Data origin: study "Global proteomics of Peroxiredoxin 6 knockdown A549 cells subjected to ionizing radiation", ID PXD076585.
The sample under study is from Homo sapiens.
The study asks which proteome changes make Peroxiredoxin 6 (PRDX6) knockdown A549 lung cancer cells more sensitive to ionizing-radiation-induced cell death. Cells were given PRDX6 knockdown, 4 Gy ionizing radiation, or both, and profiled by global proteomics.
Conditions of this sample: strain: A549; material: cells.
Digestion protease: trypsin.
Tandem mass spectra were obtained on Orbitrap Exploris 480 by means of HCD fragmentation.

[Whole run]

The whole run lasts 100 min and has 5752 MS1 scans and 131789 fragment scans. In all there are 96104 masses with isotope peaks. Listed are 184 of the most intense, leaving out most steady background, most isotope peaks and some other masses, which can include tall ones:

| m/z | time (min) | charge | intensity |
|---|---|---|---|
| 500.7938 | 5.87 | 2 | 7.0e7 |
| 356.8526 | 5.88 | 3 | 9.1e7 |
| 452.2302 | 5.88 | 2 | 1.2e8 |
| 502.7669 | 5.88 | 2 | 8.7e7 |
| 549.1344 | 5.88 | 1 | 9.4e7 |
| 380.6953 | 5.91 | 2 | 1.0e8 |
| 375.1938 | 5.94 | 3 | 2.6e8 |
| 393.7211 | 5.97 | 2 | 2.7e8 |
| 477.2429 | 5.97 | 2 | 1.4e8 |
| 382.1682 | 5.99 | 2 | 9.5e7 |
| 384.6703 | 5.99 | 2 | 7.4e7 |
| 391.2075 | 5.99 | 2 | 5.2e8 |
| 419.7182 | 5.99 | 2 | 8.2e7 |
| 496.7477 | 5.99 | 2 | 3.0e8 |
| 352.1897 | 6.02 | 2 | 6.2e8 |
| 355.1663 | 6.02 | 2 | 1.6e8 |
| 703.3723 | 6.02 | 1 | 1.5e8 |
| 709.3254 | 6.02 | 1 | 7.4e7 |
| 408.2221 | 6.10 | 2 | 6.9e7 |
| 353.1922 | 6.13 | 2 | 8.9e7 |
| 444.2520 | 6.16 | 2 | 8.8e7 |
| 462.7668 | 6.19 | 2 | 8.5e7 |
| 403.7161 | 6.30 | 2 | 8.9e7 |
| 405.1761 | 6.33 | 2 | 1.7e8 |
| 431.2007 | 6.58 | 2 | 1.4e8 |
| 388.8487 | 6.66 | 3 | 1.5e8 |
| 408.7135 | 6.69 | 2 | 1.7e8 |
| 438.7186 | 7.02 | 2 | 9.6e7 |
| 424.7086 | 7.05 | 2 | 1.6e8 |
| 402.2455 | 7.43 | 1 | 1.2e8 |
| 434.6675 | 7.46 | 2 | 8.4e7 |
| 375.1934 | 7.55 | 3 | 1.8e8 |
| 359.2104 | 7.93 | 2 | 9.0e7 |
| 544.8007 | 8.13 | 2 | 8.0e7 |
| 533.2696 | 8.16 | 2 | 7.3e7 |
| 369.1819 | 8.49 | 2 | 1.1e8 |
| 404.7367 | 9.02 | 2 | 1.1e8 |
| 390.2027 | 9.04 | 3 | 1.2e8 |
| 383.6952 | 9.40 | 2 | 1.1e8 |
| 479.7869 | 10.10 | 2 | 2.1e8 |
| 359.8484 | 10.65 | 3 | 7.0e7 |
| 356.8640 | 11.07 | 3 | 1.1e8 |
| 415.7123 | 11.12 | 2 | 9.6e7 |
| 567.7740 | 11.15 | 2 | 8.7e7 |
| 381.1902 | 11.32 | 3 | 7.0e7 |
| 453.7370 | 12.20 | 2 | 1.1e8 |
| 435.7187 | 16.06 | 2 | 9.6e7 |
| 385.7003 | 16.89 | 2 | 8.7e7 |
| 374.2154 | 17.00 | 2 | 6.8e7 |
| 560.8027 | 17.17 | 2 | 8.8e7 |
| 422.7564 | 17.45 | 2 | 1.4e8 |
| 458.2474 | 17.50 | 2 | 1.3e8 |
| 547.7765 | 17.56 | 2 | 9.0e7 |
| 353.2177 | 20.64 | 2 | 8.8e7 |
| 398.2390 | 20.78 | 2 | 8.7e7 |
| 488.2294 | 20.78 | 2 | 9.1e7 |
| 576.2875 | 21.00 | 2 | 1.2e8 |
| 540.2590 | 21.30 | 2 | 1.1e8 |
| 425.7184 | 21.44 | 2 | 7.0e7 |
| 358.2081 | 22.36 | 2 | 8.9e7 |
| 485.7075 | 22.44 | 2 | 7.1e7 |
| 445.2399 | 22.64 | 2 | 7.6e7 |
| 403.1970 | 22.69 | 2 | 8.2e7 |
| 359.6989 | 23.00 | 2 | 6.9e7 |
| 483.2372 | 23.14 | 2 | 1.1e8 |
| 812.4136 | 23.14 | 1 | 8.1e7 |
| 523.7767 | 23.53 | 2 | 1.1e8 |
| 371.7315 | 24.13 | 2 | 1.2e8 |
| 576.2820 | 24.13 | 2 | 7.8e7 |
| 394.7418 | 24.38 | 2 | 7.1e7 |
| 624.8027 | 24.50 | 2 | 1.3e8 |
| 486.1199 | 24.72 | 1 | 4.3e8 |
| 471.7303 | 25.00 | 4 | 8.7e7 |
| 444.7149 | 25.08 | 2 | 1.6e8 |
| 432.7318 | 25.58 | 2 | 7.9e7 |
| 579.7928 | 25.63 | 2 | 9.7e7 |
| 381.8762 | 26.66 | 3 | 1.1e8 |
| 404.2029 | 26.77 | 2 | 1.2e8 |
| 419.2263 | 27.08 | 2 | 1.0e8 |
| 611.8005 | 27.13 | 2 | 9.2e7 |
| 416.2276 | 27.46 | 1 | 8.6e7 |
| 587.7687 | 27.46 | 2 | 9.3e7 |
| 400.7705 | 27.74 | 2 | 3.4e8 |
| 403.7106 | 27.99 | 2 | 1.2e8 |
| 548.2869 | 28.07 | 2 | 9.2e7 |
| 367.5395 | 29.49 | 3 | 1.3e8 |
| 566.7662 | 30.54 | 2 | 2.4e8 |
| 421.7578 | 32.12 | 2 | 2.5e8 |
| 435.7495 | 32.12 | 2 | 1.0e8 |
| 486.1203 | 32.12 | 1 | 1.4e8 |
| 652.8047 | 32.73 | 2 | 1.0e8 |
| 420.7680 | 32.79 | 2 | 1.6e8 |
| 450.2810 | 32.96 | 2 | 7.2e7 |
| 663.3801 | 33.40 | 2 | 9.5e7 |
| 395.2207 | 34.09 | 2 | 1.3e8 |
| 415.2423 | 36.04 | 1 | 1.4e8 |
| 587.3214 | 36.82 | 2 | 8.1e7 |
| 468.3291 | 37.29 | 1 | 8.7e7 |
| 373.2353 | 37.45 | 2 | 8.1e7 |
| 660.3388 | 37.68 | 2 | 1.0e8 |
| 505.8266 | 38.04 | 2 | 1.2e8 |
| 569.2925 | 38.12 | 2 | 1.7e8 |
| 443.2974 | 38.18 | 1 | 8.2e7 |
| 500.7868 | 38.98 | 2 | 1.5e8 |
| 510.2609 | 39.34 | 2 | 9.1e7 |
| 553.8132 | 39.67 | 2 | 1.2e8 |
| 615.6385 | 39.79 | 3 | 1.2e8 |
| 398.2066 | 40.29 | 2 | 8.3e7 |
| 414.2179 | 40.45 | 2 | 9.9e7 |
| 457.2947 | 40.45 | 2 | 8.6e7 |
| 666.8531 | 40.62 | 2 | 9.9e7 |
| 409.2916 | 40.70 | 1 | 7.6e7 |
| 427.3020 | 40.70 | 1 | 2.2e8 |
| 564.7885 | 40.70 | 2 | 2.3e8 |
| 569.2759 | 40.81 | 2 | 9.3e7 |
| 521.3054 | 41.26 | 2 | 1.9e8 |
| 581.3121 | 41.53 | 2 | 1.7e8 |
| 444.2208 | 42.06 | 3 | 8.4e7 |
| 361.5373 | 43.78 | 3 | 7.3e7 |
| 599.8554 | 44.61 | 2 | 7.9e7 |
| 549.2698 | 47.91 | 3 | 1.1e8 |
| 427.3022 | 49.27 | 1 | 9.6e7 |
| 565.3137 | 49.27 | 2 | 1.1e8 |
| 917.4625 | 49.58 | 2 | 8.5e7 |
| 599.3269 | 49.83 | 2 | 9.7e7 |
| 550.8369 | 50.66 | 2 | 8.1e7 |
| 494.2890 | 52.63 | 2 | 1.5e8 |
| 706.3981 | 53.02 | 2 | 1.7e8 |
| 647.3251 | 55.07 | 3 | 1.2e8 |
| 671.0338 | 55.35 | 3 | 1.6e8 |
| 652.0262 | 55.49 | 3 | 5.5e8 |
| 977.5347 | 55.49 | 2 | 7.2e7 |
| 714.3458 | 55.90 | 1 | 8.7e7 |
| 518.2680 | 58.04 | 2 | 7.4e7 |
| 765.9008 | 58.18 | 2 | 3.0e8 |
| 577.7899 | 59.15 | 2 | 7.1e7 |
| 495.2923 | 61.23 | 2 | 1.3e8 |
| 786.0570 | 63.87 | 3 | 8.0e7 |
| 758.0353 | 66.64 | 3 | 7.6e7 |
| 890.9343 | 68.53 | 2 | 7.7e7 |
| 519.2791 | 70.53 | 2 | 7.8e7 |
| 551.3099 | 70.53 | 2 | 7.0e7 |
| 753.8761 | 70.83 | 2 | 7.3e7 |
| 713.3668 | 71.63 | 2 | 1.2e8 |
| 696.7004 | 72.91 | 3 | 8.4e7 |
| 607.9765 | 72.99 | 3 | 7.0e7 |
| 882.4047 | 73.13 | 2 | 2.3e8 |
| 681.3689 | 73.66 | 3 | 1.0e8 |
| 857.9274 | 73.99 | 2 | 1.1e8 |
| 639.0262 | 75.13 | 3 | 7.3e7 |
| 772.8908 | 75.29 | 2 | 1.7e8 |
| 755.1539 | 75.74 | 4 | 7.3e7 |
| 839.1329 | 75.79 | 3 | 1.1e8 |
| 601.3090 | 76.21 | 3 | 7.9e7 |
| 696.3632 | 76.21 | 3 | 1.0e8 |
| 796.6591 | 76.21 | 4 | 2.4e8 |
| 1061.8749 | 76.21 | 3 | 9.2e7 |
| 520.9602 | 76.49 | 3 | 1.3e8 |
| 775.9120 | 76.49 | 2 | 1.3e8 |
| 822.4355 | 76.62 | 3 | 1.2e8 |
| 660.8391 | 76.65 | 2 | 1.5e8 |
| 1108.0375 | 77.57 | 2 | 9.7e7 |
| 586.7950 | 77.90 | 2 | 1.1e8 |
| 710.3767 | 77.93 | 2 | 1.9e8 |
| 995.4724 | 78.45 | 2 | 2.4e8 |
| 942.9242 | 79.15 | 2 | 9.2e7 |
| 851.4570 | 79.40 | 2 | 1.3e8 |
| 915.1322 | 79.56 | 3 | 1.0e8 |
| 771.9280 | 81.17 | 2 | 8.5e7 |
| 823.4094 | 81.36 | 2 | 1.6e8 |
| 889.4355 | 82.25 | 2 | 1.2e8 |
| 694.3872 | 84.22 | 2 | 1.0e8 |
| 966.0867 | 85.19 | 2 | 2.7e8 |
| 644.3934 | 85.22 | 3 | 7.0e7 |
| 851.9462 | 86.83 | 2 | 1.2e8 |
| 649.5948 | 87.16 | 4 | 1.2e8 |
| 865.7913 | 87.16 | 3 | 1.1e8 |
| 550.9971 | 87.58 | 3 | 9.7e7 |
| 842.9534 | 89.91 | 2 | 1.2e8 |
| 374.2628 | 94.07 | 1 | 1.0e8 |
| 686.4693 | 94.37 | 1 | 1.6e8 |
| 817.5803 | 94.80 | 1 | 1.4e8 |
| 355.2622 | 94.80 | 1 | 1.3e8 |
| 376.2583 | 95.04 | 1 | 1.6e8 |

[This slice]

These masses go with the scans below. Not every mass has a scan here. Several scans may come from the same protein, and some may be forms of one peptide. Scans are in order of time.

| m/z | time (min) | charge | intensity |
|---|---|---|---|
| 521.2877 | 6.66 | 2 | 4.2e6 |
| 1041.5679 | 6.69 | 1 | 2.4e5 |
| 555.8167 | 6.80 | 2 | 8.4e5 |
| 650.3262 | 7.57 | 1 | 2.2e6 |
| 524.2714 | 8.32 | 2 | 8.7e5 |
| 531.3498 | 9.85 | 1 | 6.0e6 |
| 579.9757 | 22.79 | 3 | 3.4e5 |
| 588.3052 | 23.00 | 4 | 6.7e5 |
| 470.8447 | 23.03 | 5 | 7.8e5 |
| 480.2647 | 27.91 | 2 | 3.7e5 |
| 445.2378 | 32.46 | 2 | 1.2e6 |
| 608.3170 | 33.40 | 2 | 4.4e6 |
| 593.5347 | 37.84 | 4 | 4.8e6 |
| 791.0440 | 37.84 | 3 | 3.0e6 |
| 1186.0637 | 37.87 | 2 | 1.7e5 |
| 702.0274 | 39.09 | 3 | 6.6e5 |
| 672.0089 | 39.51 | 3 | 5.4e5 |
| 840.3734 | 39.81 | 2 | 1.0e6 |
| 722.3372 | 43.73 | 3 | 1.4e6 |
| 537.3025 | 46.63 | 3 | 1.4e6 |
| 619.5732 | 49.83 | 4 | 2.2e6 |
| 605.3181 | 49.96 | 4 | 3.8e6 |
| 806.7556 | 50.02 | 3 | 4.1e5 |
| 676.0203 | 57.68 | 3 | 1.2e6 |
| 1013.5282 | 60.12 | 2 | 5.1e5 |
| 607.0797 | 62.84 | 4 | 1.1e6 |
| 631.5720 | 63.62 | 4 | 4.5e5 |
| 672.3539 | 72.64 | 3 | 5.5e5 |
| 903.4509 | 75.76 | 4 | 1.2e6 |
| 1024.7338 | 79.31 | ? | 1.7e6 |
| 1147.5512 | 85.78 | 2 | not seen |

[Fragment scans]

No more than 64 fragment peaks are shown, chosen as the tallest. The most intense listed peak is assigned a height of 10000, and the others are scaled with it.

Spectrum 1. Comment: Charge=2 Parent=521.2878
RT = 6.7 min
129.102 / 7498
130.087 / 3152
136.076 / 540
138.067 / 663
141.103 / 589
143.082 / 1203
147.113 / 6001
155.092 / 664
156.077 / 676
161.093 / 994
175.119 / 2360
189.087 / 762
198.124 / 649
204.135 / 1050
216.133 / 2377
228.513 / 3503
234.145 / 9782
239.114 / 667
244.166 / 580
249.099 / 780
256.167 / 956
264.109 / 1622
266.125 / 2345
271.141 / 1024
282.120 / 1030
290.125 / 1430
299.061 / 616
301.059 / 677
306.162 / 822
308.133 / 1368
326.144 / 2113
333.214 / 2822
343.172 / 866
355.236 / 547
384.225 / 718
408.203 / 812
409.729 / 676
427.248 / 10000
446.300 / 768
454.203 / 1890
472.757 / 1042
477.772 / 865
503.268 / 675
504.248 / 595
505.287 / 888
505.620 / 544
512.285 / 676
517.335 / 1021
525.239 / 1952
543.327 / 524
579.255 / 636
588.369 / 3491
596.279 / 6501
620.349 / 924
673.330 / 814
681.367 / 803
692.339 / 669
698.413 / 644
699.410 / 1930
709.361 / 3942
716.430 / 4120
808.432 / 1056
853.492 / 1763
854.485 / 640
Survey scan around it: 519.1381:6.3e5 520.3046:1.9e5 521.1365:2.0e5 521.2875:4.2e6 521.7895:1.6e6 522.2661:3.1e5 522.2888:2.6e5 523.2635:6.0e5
Marked peaks:
y1 +K: 147.113
y2 +S: 234.145
y3 +V: 333.214
y4 +I: 446.300
y5 +A: 517.335
y6 +A: 588.369
y7 +Q: 716.430
y8 +H: 853.492
y8++: 427.248
y9++ +T: 477.772
b2 +ST: 189.087
b3 +H: 326.144
b4 +Q: 454.203
b5 +A: 525.239
b6 +A: 596.279
b7 +I: 709.361
b8 +V: 808.432
y1-H2O: 129.102
y1-NH3: 130.087
y2-H2O: 216.133
y7-H2O: 698.413
y7-NH3: 699.410
b3-H2O: 308.133
b6-NH3: 579.255
b7-NH3: 692.339
a2: 161.093
a7: 681.367
parent-H2O++: 512.285
AA internal: 143.082
TH internal: 239.114
AAI internal: 256.167
HQ internal: 266.125
QAA internal: 271.141
AAIV internal: 355.236
QAAI internal: 384.225
Top candidate: STHQAAIVSK - 99%
Protein: Caldesmon (CALD1, Q05682)

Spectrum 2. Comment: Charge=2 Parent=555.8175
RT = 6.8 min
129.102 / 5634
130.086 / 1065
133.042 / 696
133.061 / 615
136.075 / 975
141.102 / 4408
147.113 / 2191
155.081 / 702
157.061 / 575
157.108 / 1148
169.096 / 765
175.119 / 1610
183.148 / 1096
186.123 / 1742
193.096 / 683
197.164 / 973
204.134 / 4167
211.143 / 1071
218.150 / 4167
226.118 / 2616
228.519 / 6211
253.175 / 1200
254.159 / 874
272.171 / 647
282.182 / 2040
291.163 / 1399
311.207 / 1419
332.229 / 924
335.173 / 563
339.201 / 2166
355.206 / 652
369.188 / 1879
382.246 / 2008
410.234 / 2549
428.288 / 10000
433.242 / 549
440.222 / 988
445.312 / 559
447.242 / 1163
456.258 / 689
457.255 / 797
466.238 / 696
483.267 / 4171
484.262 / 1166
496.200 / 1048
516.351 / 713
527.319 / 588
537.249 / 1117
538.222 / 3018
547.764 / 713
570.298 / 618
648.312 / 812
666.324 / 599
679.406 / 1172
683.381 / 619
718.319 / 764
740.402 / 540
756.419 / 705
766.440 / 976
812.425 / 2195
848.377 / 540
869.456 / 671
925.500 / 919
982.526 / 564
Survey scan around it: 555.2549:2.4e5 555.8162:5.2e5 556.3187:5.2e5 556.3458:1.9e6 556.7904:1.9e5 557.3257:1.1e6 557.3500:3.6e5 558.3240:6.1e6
Marked peaks:
y1 +K: 147.113
y2 +A: 218.150
y3 +H: 355.206
y4 +Q: 483.267
y5 +S: 570.298
y6 +I: 683.381
y7 +E: 812.425
y8 +I: 925.500
b6: 756.419
b7++ +H: 447.242
y1-H2O: 129.102
y1-NH3: 130.086
y4-NH3: 466.238
b2-NH3: 282.182
b3-H2O: 410.234
Top candidate: K[Carbamidomethyl]IEISQHAK - 55% or [Carbamidomethyl]-KIEISQHAK - 20%
Protein: Large ribosomal subunit protein eL43 (RPL37A, P61513), if the peptide is right

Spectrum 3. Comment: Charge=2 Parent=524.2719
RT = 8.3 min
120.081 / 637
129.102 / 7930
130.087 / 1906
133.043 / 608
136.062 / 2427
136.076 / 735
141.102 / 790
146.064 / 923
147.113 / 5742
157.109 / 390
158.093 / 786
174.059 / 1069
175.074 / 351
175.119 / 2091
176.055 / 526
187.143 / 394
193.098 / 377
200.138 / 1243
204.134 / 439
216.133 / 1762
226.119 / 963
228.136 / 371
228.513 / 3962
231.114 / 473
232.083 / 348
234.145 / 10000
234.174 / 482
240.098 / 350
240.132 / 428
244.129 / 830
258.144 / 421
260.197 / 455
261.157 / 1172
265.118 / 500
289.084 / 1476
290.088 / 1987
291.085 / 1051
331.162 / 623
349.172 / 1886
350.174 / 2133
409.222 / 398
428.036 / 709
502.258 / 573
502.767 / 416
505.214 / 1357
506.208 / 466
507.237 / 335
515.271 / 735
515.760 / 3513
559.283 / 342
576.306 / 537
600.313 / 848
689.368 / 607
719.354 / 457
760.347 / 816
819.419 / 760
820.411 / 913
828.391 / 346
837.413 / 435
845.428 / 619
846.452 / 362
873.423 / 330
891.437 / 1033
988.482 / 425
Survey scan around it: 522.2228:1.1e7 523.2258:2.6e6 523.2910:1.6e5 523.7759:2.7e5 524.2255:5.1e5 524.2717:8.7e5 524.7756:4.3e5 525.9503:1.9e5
Marked peaks:
y1 +R: 175.119
y6: 719.354
y7 +T: 820.411
y8 +A: 891.437
b6: 600.313
b7 +C[Carbamidomethyl]: 760.347
b8 +L: 873.423
y1-H2O: 157.109
y1-NH3: 158.093
a8: 845.428
parent-H2O++: 515.271
parent-NH3++: 515.760
immonium C(cam): 133.043
Top candidate: RATAAEC[Carbamidomethyl]LR - 90%
Protein: SRSF protein kinase 1 (SRPK1, Q96SB4)

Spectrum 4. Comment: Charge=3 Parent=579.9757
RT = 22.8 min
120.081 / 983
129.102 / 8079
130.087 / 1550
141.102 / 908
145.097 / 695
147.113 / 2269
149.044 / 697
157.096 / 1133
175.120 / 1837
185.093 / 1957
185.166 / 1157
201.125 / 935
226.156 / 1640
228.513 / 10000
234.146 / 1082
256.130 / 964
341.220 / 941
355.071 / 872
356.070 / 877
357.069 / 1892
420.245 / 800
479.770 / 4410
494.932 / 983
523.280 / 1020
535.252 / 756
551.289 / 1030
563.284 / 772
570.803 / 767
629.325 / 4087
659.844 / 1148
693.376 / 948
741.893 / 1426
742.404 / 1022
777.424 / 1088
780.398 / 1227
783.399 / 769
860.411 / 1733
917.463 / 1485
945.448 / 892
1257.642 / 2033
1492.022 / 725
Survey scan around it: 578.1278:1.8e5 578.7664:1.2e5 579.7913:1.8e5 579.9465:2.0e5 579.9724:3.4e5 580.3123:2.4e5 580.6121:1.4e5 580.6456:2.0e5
Marked peaks:
y1 +K: 147.113
y2 +S: 234.146
y4 +VS: 420.245
y9++: 479.770
y12 +PSD: 1257.642
y12++: 629.325
y13++ +K: 693.376
y14++ +P: 741.893
y14+++: 494.932
y15++ +A: 777.424
b2 +SP: 185.093
b3 +A: 256.130
b8: 780.398
b13++: 659.844
y1-H2O: 129.102
y1-NH3: 130.087
a2: 157.096
Top candidate: SPAPKPSDLRPGDVSSK - 99%
Protein: Caldesmon (CALD1, Q05682)

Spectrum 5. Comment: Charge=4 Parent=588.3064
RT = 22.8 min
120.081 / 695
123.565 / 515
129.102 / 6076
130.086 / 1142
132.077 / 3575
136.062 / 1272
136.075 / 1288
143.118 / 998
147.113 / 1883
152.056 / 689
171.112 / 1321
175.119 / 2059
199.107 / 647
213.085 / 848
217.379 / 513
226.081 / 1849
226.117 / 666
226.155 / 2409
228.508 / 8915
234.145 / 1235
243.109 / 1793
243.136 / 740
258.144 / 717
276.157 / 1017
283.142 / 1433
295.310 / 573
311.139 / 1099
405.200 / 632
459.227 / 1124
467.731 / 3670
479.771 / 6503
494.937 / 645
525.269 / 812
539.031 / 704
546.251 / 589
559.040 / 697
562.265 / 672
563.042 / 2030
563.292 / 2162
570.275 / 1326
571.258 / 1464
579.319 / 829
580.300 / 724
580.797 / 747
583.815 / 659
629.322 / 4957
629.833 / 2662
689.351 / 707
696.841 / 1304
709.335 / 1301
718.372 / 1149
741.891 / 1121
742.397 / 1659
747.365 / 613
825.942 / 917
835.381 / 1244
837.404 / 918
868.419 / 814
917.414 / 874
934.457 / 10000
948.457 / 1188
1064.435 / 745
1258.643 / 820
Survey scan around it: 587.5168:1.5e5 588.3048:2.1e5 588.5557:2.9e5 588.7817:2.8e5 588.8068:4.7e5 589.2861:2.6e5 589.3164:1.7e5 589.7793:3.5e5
Compared with scan 4, this peptide measures about 612.29 Da heavier. Recurring here: scan 4's y1, y2, y9++, y12++, y14++ and y14+++. Shifted by that mass: scan 4's b3 to 868.419 (b9 here).
Marked peaks:
y1 +K: 147.113
y2 +S: 234.145
y7: 689.351
y9++ +LR: 479.771
y11++ +SD: 580.797
y12++ +P: 629.322
y14++ +PK: 741.891
y14+++: 494.937
y16++ +PA: 825.942
y22++++: 563.042
b2 +TP: 199.107
b9: 868.419
b14++: 696.841
y1-H2O: 129.102
y1-NH3: 130.086
b10-NH3: 948.457
a2: 171.112
PKPSD internal: 525.269
y22++++ isotope: 563.292
y14++ isotope: 742.397
Top candidate: TPDGNKSPAPKPSDLRPGDVSSK - 90%
Protein: Caldesmon (CALD1, Q05682)

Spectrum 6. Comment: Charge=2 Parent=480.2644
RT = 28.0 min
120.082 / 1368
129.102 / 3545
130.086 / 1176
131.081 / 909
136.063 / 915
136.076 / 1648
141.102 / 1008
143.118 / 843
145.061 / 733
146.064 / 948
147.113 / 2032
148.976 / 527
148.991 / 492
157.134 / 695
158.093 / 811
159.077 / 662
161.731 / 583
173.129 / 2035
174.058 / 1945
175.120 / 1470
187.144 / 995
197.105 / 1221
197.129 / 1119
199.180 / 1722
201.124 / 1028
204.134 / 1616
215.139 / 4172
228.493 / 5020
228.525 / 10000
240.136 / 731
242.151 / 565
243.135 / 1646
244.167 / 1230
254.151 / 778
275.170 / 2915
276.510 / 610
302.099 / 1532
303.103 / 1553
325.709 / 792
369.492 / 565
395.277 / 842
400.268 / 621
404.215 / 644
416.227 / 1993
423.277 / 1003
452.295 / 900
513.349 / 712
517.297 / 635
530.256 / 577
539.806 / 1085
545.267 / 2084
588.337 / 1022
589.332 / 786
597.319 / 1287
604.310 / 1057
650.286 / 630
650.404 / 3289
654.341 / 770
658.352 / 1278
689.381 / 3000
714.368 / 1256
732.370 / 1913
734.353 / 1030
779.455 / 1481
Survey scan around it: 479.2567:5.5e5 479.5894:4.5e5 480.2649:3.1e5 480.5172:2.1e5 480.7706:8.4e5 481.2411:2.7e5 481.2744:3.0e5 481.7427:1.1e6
Marked peaks:
y1 +K: 147.113
y2 +Q: 275.170
y3 +E: 404.215
y4 +L: 517.297
y5 +A: 588.337
y1-H2O: 129.102
y1-NH3: 130.086
Top candidate: KDQALEQK - 90%
Protein: Microtubule-associated protein 1A (MAP1A, P78559)

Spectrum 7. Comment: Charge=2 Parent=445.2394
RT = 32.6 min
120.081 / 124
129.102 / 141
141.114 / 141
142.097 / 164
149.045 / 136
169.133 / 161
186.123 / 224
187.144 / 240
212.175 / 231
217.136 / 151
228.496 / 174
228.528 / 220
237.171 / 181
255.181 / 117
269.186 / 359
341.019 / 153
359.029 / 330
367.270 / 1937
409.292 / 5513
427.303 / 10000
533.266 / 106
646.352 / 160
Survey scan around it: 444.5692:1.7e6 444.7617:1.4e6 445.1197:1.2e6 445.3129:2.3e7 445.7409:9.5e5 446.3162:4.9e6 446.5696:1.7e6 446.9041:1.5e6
Marked peaks:
y4: 533.266
y5 +L: 646.352
Top candidate: KDLEQTR - 90%
Protein: Unconventional myosin-Va (MYO5A, Q9Y4I1)

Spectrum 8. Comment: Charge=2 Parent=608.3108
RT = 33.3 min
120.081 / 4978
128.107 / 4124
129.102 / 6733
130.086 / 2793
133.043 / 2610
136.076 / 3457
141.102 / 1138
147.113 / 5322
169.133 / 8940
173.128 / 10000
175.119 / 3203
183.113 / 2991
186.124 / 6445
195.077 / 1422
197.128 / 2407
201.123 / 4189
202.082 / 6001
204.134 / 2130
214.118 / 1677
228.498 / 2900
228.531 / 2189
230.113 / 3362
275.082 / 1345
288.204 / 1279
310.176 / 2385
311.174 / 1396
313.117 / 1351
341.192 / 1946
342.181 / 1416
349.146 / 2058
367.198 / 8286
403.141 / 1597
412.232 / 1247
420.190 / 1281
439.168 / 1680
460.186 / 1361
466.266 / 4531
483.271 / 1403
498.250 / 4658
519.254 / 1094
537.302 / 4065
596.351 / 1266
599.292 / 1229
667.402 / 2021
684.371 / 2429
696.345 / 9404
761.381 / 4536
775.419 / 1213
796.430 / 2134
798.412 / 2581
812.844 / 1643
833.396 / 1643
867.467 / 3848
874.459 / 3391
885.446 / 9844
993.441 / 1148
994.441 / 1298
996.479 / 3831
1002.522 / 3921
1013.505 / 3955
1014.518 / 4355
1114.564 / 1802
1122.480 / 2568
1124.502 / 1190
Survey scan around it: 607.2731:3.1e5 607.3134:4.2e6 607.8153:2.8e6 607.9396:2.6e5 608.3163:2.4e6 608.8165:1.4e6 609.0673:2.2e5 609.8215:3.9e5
Marked peaks:
y1 +K: 147.113
y2 +H[Carbamidomethyl]: 341.192
y3 +A: 412.232
y4 +A: 483.271
y5 +L: 596.351
y6 +A: 667.402
y7 +E: 796.430
y8 +A: 867.467
y9 +F: 1014.518
b2 +SN: 202.082
b3 +F: 349.146
b4 +A: 420.190
y1-H2O: 129.102
y1-NH3: 130.086
parent-H2O++: 599.292
immonium F: 120.081
Top candidate: SNFAEALAAH[Carbamidomethyl]K - 75%
Protein: Protein disulfide-isomerase (P4HB, P07237), if the peptide is right

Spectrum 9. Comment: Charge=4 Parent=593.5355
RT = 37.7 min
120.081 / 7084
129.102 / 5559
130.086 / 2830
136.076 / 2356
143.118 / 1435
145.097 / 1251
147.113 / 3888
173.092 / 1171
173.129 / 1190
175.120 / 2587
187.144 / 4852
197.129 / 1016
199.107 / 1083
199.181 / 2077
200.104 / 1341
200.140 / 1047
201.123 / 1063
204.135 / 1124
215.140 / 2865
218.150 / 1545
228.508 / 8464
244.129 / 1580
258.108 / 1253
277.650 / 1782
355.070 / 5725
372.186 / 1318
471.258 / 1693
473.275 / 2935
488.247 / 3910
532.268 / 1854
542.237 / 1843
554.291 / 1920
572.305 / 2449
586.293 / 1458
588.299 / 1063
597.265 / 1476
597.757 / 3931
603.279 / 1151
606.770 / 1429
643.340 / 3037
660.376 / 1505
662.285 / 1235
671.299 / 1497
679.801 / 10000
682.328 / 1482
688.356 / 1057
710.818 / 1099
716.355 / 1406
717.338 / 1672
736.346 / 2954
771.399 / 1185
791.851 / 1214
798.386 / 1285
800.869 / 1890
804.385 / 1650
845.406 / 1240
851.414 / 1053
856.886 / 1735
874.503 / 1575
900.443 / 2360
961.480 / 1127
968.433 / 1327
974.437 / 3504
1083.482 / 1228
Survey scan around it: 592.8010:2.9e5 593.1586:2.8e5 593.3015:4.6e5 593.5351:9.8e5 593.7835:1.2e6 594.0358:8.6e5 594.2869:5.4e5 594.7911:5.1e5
Marked peaks:
y1 +K: 147.113
y2 +A: 218.150
y5 +GPT: 473.275
y6 +D: 588.299
y7 +E: 717.338
y9 +NH: 968.433
y10 +D: 1083.482
y10++: 542.237
y12++ +FQ: 679.801
y13++ +I: 736.346
y14++ +E: 800.869
b2 +KD: 244.129
b3 +Q: 372.186
b4 +V: 471.258
b5 +T: 572.305
b6 +A: 643.340
b7 +Q: 771.399
b8 +E: 900.443
y1-H2O: 129.102
y1-NH3: 130.086
y2-H2O: 200.140
y2-NH3: 201.123
y11-H2O++: 597.265
y11-NH3++: 597.757
y14-H2O++: 791.851
b5-H2O: 554.291
b5-H2O++: 277.650
TA-CO internal: 145.097
TA internal: 173.092
PT internal: 199.107
AQ internal: 200.104
QE internal: 258.108
immonium F: 120.081
Top candidate: KDQVTAQEIFQDNHEDGPTAK - 99%
Protein: X-ray repair cross-complementing protein 5 (XRCC5, P13010)

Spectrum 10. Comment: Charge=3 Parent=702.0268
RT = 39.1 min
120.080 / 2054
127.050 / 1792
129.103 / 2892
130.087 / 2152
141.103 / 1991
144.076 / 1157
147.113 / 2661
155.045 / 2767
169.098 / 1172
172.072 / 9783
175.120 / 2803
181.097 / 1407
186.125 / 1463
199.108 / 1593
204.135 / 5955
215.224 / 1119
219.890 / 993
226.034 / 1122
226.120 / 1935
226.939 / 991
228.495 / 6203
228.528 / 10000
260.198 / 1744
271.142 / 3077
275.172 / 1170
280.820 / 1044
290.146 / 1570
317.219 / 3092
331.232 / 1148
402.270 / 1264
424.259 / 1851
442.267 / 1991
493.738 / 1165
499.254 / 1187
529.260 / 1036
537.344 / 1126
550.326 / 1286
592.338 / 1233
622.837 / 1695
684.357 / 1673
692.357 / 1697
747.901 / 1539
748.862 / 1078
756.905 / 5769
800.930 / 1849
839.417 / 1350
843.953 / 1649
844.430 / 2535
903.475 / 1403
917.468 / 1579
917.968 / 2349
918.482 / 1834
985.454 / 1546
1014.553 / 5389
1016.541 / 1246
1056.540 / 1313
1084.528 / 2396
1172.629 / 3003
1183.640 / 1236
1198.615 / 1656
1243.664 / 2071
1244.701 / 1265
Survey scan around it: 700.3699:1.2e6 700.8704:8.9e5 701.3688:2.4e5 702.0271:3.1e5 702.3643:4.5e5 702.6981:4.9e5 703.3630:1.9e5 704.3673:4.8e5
Marked peaks:
y1 +K: 147.113
y2 +L: 260.198
y3 +G: 317.219
y9: 1014.553
y11 +GT: 1172.629
y12 +A: 1243.664
y15++ +PTA: 756.905
y18++ +FSS: 917.468
b2 +GN: 172.072
b3 +V: 271.142
y1-H2O: 129.103
y1-NH3: 130.087
y15-H2O++: 747.901
b2-NH3: 155.045
a2: 144.076
PTAAGT internal: 499.254
immonium F: 120.080
y18++ isotope: 917.968
Top candidate: GNVFSSPTAAGTPNK[Carbamidomethyl]ETAGLK - 50% or GNVFSSPTAAGTPNKE[Carbamidomethyl]TAGLK - 20%
Protein: Caldesmon (CALD1, Q05682), if the peptide is right

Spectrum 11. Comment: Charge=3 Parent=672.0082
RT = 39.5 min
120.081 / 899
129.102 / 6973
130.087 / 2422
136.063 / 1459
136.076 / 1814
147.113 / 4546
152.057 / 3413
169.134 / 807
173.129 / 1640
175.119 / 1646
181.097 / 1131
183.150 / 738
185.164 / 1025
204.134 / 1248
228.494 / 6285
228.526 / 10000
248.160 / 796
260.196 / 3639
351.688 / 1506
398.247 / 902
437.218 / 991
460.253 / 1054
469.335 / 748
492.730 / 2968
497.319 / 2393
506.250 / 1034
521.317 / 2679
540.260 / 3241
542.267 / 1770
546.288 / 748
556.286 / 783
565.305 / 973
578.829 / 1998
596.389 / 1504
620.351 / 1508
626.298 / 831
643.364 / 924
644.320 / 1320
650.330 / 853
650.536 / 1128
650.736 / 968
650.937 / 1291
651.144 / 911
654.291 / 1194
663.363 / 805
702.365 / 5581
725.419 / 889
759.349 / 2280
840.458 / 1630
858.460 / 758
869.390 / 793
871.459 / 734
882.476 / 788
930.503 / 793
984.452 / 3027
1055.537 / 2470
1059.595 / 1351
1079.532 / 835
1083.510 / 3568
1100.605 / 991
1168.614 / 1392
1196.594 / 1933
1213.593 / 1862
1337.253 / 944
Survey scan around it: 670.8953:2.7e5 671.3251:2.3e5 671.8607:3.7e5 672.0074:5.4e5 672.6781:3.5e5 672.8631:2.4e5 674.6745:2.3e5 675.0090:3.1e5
Marked peaks:
y1 +K: 147.113
y2 +T: 248.160
y4 +EE: 506.250
y6 +PV: 702.365
y6++: 351.688
y8 +GV: 858.460
y14++: 759.349
b4: 398.247
b5 +V: 497.319
b6 +V: 596.389
b7 +E: 725.419
b8 +D: 840.458
b12: 1213.593
y1-H2O: 129.102
y1-NH3: 130.087
Top candidate: RGALVVEDNDSGVPVEETK - 99%
Protein: Pseudouridylate synthase 7 homolog (PUS7, Q96PZ0)

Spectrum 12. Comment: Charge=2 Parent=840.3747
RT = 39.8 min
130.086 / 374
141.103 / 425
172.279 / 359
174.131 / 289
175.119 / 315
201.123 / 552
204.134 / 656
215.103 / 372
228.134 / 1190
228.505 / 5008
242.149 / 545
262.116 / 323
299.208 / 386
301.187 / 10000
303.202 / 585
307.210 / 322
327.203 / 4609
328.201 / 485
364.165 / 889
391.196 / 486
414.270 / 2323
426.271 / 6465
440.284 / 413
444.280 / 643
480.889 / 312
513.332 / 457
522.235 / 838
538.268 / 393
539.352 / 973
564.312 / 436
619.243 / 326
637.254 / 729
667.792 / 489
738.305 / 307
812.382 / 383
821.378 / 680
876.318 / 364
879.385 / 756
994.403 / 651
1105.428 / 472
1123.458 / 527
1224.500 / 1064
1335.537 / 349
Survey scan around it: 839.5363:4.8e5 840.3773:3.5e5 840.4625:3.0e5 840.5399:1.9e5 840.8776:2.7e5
Marked peaks: -
Top candidate: not identified

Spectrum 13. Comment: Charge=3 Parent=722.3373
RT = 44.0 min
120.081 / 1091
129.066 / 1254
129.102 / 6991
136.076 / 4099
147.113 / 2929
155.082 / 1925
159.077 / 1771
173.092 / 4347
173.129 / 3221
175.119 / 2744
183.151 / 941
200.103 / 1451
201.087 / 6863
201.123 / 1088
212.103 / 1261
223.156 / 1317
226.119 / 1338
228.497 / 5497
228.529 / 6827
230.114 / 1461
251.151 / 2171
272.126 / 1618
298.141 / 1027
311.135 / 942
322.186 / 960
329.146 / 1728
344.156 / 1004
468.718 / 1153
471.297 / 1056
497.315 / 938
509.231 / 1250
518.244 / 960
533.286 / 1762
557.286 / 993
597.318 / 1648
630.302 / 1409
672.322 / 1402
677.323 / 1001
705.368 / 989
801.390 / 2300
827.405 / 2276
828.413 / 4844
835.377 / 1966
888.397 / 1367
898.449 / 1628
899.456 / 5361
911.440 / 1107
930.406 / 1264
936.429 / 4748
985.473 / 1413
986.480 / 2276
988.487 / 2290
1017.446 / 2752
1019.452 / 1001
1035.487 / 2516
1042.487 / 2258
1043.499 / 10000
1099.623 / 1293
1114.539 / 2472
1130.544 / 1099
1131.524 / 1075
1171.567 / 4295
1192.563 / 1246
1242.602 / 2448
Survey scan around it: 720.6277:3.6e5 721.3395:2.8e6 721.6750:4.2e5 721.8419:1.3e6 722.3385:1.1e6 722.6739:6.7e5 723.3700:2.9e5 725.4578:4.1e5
Marked peaks:
y1 +K: 147.113
y4 +HLC[Carbamidomethyl]: 557.286
y5 +D: 672.322
y6 +Y: 835.377
y7 +T: 936.429
y7++: 468.718
y8 +V: 1035.487
y8++: 518.244
b2 +SL: 201.123
b8: 888.397
b9 +E: 1017.446
b9++: 509.231
y1-H2O: 129.102
y10-H2O++: 630.302
a2: 173.129
immonium Y: 136.076
Top candidate: SLKEEDGEEIVTYDHLC[Carbamidomethyl]K - 99%
Protein: Protein Churchill (CHURC1, Q8WUH1)

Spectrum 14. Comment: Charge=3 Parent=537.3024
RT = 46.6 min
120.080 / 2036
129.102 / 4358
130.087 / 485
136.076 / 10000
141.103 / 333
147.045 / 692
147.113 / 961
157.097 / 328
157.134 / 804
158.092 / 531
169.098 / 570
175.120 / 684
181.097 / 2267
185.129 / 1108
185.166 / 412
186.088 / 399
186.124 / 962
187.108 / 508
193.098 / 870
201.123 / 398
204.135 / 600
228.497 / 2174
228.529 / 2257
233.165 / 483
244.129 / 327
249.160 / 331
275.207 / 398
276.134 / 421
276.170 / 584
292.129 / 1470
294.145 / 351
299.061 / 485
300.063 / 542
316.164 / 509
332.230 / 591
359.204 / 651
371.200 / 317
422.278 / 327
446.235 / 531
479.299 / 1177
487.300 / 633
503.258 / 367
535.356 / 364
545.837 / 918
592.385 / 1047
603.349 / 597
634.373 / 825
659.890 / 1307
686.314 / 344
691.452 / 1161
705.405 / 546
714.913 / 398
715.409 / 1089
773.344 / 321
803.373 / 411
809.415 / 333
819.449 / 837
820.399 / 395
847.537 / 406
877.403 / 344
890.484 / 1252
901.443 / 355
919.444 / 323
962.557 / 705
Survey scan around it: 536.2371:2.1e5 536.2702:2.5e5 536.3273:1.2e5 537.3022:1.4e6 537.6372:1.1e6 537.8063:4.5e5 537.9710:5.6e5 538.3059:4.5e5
Marked peaks:
y1 +K: 147.113
y2 +K[Carbamidomethyl]: 332.230
y3 +F: 479.299
y4 +L: 592.385
y5 +V: 691.452
y7 +GV: 847.537
y8 +D: 962.557
y9++ +K: 545.837
y10++ +D: 603.349
y11++ +L: 659.890
b2 +YQ: 292.129
b8: 919.444
y1-H2O: 129.102
y1-NH3: 130.087
y12-H2O++: 714.913
y12-NH3++: 715.409
b8-H2O: 901.443
GV internal: 157.097
DK internal: 244.129
immonium F: 120.080
immonium Y: 136.076
Top candidate: YQLDKDGVVLFK[Carbamidomethyl]K - 70%
Protein: Protein disulfide-isomerase (P4HB, P07237), if the peptide is right

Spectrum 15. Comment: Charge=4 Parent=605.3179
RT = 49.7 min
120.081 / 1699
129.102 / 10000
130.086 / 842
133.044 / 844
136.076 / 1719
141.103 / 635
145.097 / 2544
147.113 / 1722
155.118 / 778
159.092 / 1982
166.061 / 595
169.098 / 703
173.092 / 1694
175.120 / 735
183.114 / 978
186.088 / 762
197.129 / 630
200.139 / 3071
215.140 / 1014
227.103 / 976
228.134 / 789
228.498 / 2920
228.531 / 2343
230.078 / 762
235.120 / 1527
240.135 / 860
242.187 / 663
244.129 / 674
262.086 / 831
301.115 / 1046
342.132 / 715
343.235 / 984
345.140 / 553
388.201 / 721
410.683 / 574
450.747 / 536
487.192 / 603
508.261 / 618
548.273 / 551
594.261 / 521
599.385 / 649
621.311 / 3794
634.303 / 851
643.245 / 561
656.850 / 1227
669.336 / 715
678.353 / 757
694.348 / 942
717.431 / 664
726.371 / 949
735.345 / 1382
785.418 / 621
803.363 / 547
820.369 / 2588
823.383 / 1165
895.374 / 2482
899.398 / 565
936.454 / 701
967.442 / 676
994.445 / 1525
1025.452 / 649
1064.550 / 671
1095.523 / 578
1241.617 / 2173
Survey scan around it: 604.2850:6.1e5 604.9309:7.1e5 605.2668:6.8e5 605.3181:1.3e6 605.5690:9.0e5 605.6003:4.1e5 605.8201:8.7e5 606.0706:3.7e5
Marked peaks:
y1 +K: 147.113
y3 +PV: 343.235
y5 +KQ: 599.385
y7++ +WD: 450.747
y8++ +D: 508.261
y10 +PE: 1241.617
y10++: 621.311
y18+++: 726.371
b2 +IK: 242.187
b5+++ +PHL: 197.129
b9: 1064.550
y1-H2O: 129.102
y1-NH3: 130.086
y11-NH3++: 669.336
PED internal: 342.132
SQE internal: 345.140
immonium W: 159.092
Top candidate: IKPHLMSQELPEDWDKQPVK - 90%
Protein: Protein disulfide-isomerase (P4HB, P07237)

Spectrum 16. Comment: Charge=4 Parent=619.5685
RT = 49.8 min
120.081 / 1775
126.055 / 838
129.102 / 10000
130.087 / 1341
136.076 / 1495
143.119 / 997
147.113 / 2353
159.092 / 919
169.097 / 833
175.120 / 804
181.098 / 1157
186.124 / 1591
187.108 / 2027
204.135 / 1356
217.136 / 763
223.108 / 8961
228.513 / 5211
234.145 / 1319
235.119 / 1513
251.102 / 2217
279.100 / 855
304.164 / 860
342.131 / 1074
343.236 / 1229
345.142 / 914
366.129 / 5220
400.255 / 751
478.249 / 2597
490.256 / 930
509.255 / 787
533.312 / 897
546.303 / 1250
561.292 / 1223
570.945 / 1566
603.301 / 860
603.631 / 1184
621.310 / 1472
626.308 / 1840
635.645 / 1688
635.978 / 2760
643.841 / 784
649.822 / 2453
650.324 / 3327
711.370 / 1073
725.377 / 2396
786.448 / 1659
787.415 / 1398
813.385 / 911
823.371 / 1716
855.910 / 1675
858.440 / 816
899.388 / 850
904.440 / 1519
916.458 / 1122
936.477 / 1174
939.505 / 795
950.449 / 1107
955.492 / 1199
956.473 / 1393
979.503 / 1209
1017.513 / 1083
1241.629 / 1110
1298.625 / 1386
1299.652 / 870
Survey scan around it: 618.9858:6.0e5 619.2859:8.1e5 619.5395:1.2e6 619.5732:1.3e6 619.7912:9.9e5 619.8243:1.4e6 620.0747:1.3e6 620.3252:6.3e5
Marked peaks: -
Top candidate: no reliable match

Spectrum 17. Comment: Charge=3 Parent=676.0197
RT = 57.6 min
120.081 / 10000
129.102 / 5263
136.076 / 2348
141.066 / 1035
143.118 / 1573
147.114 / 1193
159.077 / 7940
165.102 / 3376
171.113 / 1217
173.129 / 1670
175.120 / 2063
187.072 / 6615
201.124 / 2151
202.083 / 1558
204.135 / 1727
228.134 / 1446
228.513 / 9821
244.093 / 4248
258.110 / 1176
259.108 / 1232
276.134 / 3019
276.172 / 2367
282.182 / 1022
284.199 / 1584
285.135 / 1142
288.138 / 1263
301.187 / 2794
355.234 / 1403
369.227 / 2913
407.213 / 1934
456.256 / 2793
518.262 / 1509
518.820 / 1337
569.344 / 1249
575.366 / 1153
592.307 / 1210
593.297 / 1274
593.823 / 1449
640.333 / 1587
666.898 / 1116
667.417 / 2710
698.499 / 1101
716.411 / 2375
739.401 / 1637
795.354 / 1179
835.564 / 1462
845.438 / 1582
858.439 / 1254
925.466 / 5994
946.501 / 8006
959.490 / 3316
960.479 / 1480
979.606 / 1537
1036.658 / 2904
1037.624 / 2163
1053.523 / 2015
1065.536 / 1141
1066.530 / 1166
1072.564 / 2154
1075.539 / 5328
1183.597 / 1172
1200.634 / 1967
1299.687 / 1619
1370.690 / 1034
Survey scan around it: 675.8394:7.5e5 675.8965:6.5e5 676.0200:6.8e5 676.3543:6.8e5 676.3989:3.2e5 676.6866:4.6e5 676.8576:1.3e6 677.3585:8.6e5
Marked peaks: -
Top candidate: no confident match

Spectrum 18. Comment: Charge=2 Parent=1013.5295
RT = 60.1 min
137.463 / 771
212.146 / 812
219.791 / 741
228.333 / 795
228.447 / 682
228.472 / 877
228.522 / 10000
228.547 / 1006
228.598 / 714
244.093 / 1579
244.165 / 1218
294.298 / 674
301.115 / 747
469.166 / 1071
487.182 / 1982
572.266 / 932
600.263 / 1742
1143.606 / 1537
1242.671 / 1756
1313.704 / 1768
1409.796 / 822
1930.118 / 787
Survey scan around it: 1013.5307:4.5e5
Marked peaks:
y2 +PK: 244.165
y10: 1143.606
y11 +V: 1242.671
y12 +A: 1313.704
b2 +[Carbamidomethyl]-DA: 244.093
b3 +G: 301.115
b5 +EG: 487.182
b6 +L: 600.263
b5-H2O: 469.166
a6: 572.266
Top candidate: [Carbamidomethyl]-DAGEGLLAVQITDQEGKPK - 30% or D[Carbamidomethyl]AGEGLLAVQITDQEGKPK - 10%
Protein: Filamin-B (FLNB, O75369), if the peptide is right

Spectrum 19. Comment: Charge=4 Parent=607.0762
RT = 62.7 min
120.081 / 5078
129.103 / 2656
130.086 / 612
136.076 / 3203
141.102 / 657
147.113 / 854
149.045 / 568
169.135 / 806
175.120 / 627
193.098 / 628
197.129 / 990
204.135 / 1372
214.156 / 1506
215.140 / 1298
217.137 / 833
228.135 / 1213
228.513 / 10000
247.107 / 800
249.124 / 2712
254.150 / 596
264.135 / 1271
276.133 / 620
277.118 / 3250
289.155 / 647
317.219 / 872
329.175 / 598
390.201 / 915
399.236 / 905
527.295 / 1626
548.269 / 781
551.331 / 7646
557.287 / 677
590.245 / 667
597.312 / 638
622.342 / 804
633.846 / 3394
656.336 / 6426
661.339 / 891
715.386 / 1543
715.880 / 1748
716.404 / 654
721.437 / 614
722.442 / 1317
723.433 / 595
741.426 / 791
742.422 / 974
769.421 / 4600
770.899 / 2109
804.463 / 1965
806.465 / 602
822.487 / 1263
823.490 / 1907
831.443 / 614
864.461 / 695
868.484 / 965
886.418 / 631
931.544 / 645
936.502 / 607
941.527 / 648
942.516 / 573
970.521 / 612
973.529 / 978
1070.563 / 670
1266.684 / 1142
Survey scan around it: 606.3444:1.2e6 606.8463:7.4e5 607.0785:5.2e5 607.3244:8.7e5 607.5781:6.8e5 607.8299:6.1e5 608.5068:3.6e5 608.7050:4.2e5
Marked peaks:
y1 +K: 147.113
y3++ +FL: 204.135
y6 +PDK[Carbamidomethyl]: 804.463
y7 +H: 941.527
y8 +E: 1070.563
y10 +PV: 1266.684
y10++: 633.846
y11++ +Y: 715.386
b3 +REL: 399.236
b4 +Q: 527.295
b5 +E: 656.336
b6 +L: 769.421
b7 +V: 868.484
y1-H2O: 129.103
y1-NH3: 130.086
y12-NH3++: 770.899
a6: 741.426
immonium F: 120.081
immonium Y: 136.076
Top candidate: RELQELVQYPVEHPDK[Carbamidomethyl]FLK - 45% or RELQELVQYPVEHPD[Carbamidomethyl]KFLK - 20%
Protein: Transitional endoplasmic reticulum ATPase (VCP, P55072), if the peptide is right

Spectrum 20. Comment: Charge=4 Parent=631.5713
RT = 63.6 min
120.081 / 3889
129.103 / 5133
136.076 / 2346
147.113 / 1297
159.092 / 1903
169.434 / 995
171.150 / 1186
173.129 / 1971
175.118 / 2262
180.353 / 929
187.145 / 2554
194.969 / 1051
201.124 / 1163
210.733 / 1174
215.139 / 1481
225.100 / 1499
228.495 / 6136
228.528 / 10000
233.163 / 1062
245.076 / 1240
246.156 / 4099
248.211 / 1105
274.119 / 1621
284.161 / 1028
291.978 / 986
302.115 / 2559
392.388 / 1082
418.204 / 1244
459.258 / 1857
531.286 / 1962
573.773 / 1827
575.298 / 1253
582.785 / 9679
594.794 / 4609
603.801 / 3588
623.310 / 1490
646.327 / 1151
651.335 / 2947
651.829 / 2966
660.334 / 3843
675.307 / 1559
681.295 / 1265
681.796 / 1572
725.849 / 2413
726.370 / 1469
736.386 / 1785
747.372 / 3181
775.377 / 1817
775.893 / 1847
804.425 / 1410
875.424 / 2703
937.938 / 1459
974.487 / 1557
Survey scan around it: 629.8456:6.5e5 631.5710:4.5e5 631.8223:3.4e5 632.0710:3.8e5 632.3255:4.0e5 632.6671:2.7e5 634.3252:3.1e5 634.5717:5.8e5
Marked peaks:
y1 +R: 175.118
y2 +A: 246.156
y4 +GD: 418.204
y5 +I: 531.286
y6 +E: 660.334
y7 +S: 747.372
y8 +Q: 875.424
y9 +V: 974.487
b12++: 603.801
b14++ +IM: 725.849
b12-H2O++: 594.794
b13-H2O++: 651.335
b13-NH3++: 651.829
SPV internal: 284.161
Top candidate: KN[Deamidated]GNHVANSPVSIMVVQSEIGDAR - 60% or KNGNHVAN[Deamidated]SPVSIMVVQSEIGDAR - 15% or KNGN[Deamidated]HVANSPVSIMVVQSEIGDAR - 15%
Protein: Filamin-B (FLNB, O75369)

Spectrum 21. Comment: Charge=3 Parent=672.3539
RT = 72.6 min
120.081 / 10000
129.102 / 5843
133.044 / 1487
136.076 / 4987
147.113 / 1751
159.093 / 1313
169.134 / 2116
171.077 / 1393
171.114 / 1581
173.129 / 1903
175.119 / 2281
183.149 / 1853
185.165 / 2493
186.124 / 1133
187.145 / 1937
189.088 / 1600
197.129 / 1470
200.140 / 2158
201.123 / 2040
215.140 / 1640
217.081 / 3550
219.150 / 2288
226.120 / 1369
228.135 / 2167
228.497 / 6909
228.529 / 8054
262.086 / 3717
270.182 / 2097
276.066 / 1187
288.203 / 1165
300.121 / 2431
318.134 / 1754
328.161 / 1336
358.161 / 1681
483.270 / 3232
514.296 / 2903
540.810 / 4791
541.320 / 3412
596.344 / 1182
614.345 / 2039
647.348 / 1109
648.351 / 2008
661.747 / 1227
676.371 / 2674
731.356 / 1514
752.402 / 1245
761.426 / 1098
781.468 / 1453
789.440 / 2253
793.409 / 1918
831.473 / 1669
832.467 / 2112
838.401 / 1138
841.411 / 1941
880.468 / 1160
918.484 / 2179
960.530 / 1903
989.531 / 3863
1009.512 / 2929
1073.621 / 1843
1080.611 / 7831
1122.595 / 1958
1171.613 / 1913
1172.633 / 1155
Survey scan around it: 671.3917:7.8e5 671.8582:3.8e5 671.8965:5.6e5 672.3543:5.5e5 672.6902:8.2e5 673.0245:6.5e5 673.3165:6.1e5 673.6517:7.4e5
Marked peaks:
y1 +R: 175.119
y4 +PNP: 483.270
y5 +I: 596.344
y6 +K[Carbamidomethyl]: 781.468
y9 +PTT: 1080.611
y9++: 540.810
y10++ +F: 614.345
b2 +TD: 217.081
b3 +T: 318.134
b3-H2O: 300.121
a2: 189.088
LED internal: 358.161
immonium F: 120.081
Top candidate: TDTLEDLFPTTK[Carbamidomethyl]IPNPR - 90%
Protein: X-ray repair cross-complementing protein 5 (XRCC5, P13010)

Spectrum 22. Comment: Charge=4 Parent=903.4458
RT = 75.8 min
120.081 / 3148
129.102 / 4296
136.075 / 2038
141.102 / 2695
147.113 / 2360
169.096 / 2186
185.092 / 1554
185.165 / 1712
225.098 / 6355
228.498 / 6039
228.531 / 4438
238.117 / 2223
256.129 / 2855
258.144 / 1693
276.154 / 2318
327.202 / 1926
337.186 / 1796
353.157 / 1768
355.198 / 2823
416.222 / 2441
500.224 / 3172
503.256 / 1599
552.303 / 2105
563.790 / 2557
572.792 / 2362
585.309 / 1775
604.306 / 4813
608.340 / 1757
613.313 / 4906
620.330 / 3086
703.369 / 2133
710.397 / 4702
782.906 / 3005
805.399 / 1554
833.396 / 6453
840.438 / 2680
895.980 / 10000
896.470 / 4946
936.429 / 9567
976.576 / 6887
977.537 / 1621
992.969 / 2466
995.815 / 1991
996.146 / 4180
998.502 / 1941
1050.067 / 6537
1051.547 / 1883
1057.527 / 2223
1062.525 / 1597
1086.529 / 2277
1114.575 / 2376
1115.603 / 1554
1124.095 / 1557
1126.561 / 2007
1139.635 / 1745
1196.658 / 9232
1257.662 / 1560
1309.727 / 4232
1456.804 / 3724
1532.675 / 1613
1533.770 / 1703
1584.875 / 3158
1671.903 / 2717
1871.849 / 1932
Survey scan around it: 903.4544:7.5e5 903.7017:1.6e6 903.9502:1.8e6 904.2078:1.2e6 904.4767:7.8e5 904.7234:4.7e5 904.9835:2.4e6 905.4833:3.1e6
Marked peaks:
y4: 416.222
y5 +S: 503.256
y6 +T: 604.306
y7 +V: 703.369
y8 +H: 840.438
y10 +SA: 998.502
y15: 1532.675
y18 +PEI: 1871.849
y18++: 936.429
y19++ +I: 992.969
y28+++: 995.815
y30+++ +TV: 1062.525
b2 +AP: 169.096
b3 +S: 256.129
b4 +V: 355.198
y29-H2O++: 1533.770
b3-H2O: 238.117
b4-H2O: 337.186
b7-H2O: 608.340
a2: 141.102
a4: 327.202
SVA internal: 258.144
y28+++ isotope: 996.146
Top candidate: APSVATVGSIC[Carbamidomethyl]DLNLKIPEINSSDMSAHVTSPSGR - 90%
Protein: Filamin-B (FLNB, O75369)

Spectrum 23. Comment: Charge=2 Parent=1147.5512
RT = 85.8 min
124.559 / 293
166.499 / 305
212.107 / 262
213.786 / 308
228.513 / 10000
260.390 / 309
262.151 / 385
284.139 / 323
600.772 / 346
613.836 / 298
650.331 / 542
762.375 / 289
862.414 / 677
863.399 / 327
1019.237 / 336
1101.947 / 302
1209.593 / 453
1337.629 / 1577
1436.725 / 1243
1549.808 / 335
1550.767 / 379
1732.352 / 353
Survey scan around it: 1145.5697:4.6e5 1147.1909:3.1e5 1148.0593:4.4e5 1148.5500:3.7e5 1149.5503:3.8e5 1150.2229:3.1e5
Marked peaks:
y5: 650.331
y7 +PD: 862.414
y10 +FSL: 1209.593
y13 +VGA: 1436.725
y14 +I: 1549.808
Top candidate: APWC[Carbamidomethyl]ETIVGAFSLPDQYSPR - 90%
Protein: Sulfotransferase 2B1 (SULT2B1, O00204)

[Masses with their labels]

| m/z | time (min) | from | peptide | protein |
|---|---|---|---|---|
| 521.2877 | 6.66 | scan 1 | STHQAAIVSK | CALD1 |
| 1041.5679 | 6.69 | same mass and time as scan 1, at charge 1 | STHQAAIVSK | CALD1 |
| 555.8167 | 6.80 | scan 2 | K[Carbamidomethyl]IEISQHAK (uncertain) | RPL37A, if the peptide is right |
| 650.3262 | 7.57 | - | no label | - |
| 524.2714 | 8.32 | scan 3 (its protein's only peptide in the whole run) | RATAAEC[Carbamidomethyl]LR | SRPK1 (rests on one peptide) |
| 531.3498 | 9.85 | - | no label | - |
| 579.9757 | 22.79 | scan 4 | SPAPKPSDLRPGDVSSK | CALD1 |
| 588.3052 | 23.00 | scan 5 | TPDGNKSPAPKPSDLRPGDVSSK | CALD1 |
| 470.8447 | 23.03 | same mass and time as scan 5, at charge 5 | TPDGNKSPAPKPSDLRPGDVSSK | CALD1 |
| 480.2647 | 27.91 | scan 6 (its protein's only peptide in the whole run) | KDQALEQK | MAP1A (rests on one peptide) |
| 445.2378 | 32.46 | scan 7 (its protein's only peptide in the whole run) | KDLEQTR | MYO5A (rests on one peptide) |
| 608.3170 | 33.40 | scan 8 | SNFAEALAAH[Carbamidomethyl]K (uncertain) | P4HB, if the peptide is right |
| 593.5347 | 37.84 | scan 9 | KDQVTAQEIFQDNHEDGPTAK | XRCC5 |
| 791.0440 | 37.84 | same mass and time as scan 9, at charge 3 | KDQVTAQEIFQDNHEDGPTAK | XRCC5 |
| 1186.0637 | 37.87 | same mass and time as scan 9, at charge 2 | KDQVTAQEIFQDNHEDGPTAK | XRCC5 |
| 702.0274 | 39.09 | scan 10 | GNVFSSPTAAGTPNK[Carbamidomethyl]ETAGLK (uncertain) | CALD1, if the peptide is right |
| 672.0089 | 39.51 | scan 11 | RGALVVEDNDSGVPVEETK | PUS7 |
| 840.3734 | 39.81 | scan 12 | no label | - |
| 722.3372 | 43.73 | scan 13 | SLKEEDGEEIVTYDHLC[Carbamidomethyl]K | CHURC1 |
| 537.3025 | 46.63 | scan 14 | YQLDKDGVVLFK[Carbamidomethyl]K (uncertain) | P4HB, if the peptide is right |
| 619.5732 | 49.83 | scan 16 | no label | - |
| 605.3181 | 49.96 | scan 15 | IKPHLMSQELPEDWDKQPVK | P4HB |
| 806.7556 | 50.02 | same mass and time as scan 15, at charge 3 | IKPHLMSQELPEDWDKQPVK | P4HB |
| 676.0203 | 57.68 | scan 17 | no label | - |
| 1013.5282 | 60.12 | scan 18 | [Carbamidomethyl]-DAGEGLLAVQITDQEGKPK (only a guess) | FLNB, if the peptide is right |
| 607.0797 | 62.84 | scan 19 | RELQELVQYPVEHPDK[Carbamidomethyl]FLK (only a guess) | VCP, if the peptide is right |
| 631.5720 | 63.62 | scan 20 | KN[Deamidated]GNHVANSPVSIMVVQSEIGDAR (uncertain) | FLNB |
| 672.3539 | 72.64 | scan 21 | TDTLEDLFPTTK[Carbamidomethyl]IPNPR | XRCC5 |
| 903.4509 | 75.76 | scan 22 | APSVATVGSIC[Carbamidomethyl]DLNLKIPEINSSDMSAHVTSPSGR | FLNB |
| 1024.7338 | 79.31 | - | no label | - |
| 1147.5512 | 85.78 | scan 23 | APWC[Carbamidomethyl]ETIVGAFSLPDQYSPR | SULT2B1 |

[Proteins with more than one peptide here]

- Scans 1, 4 and 5: 3 peptides of Caldesmon (CALD1, Q05682). These scans cover residues 665-674 and 753-775 of its 793 residues. Scan 10 may belong here too.
- Scans 9 and 21: 2 peptides of X-ray repair cross-complementing protein 5 (XRCC5, P13010). These scans cover residues 470-486 and 545-565 of its 732 residues.
- Scans 20 and 22: 2 peptides of Filamin-B (FLNB, O75369). These scans cover residues 1980-2003 and 2105-2139 of its 2602 residues. Scan 18 may belong here too.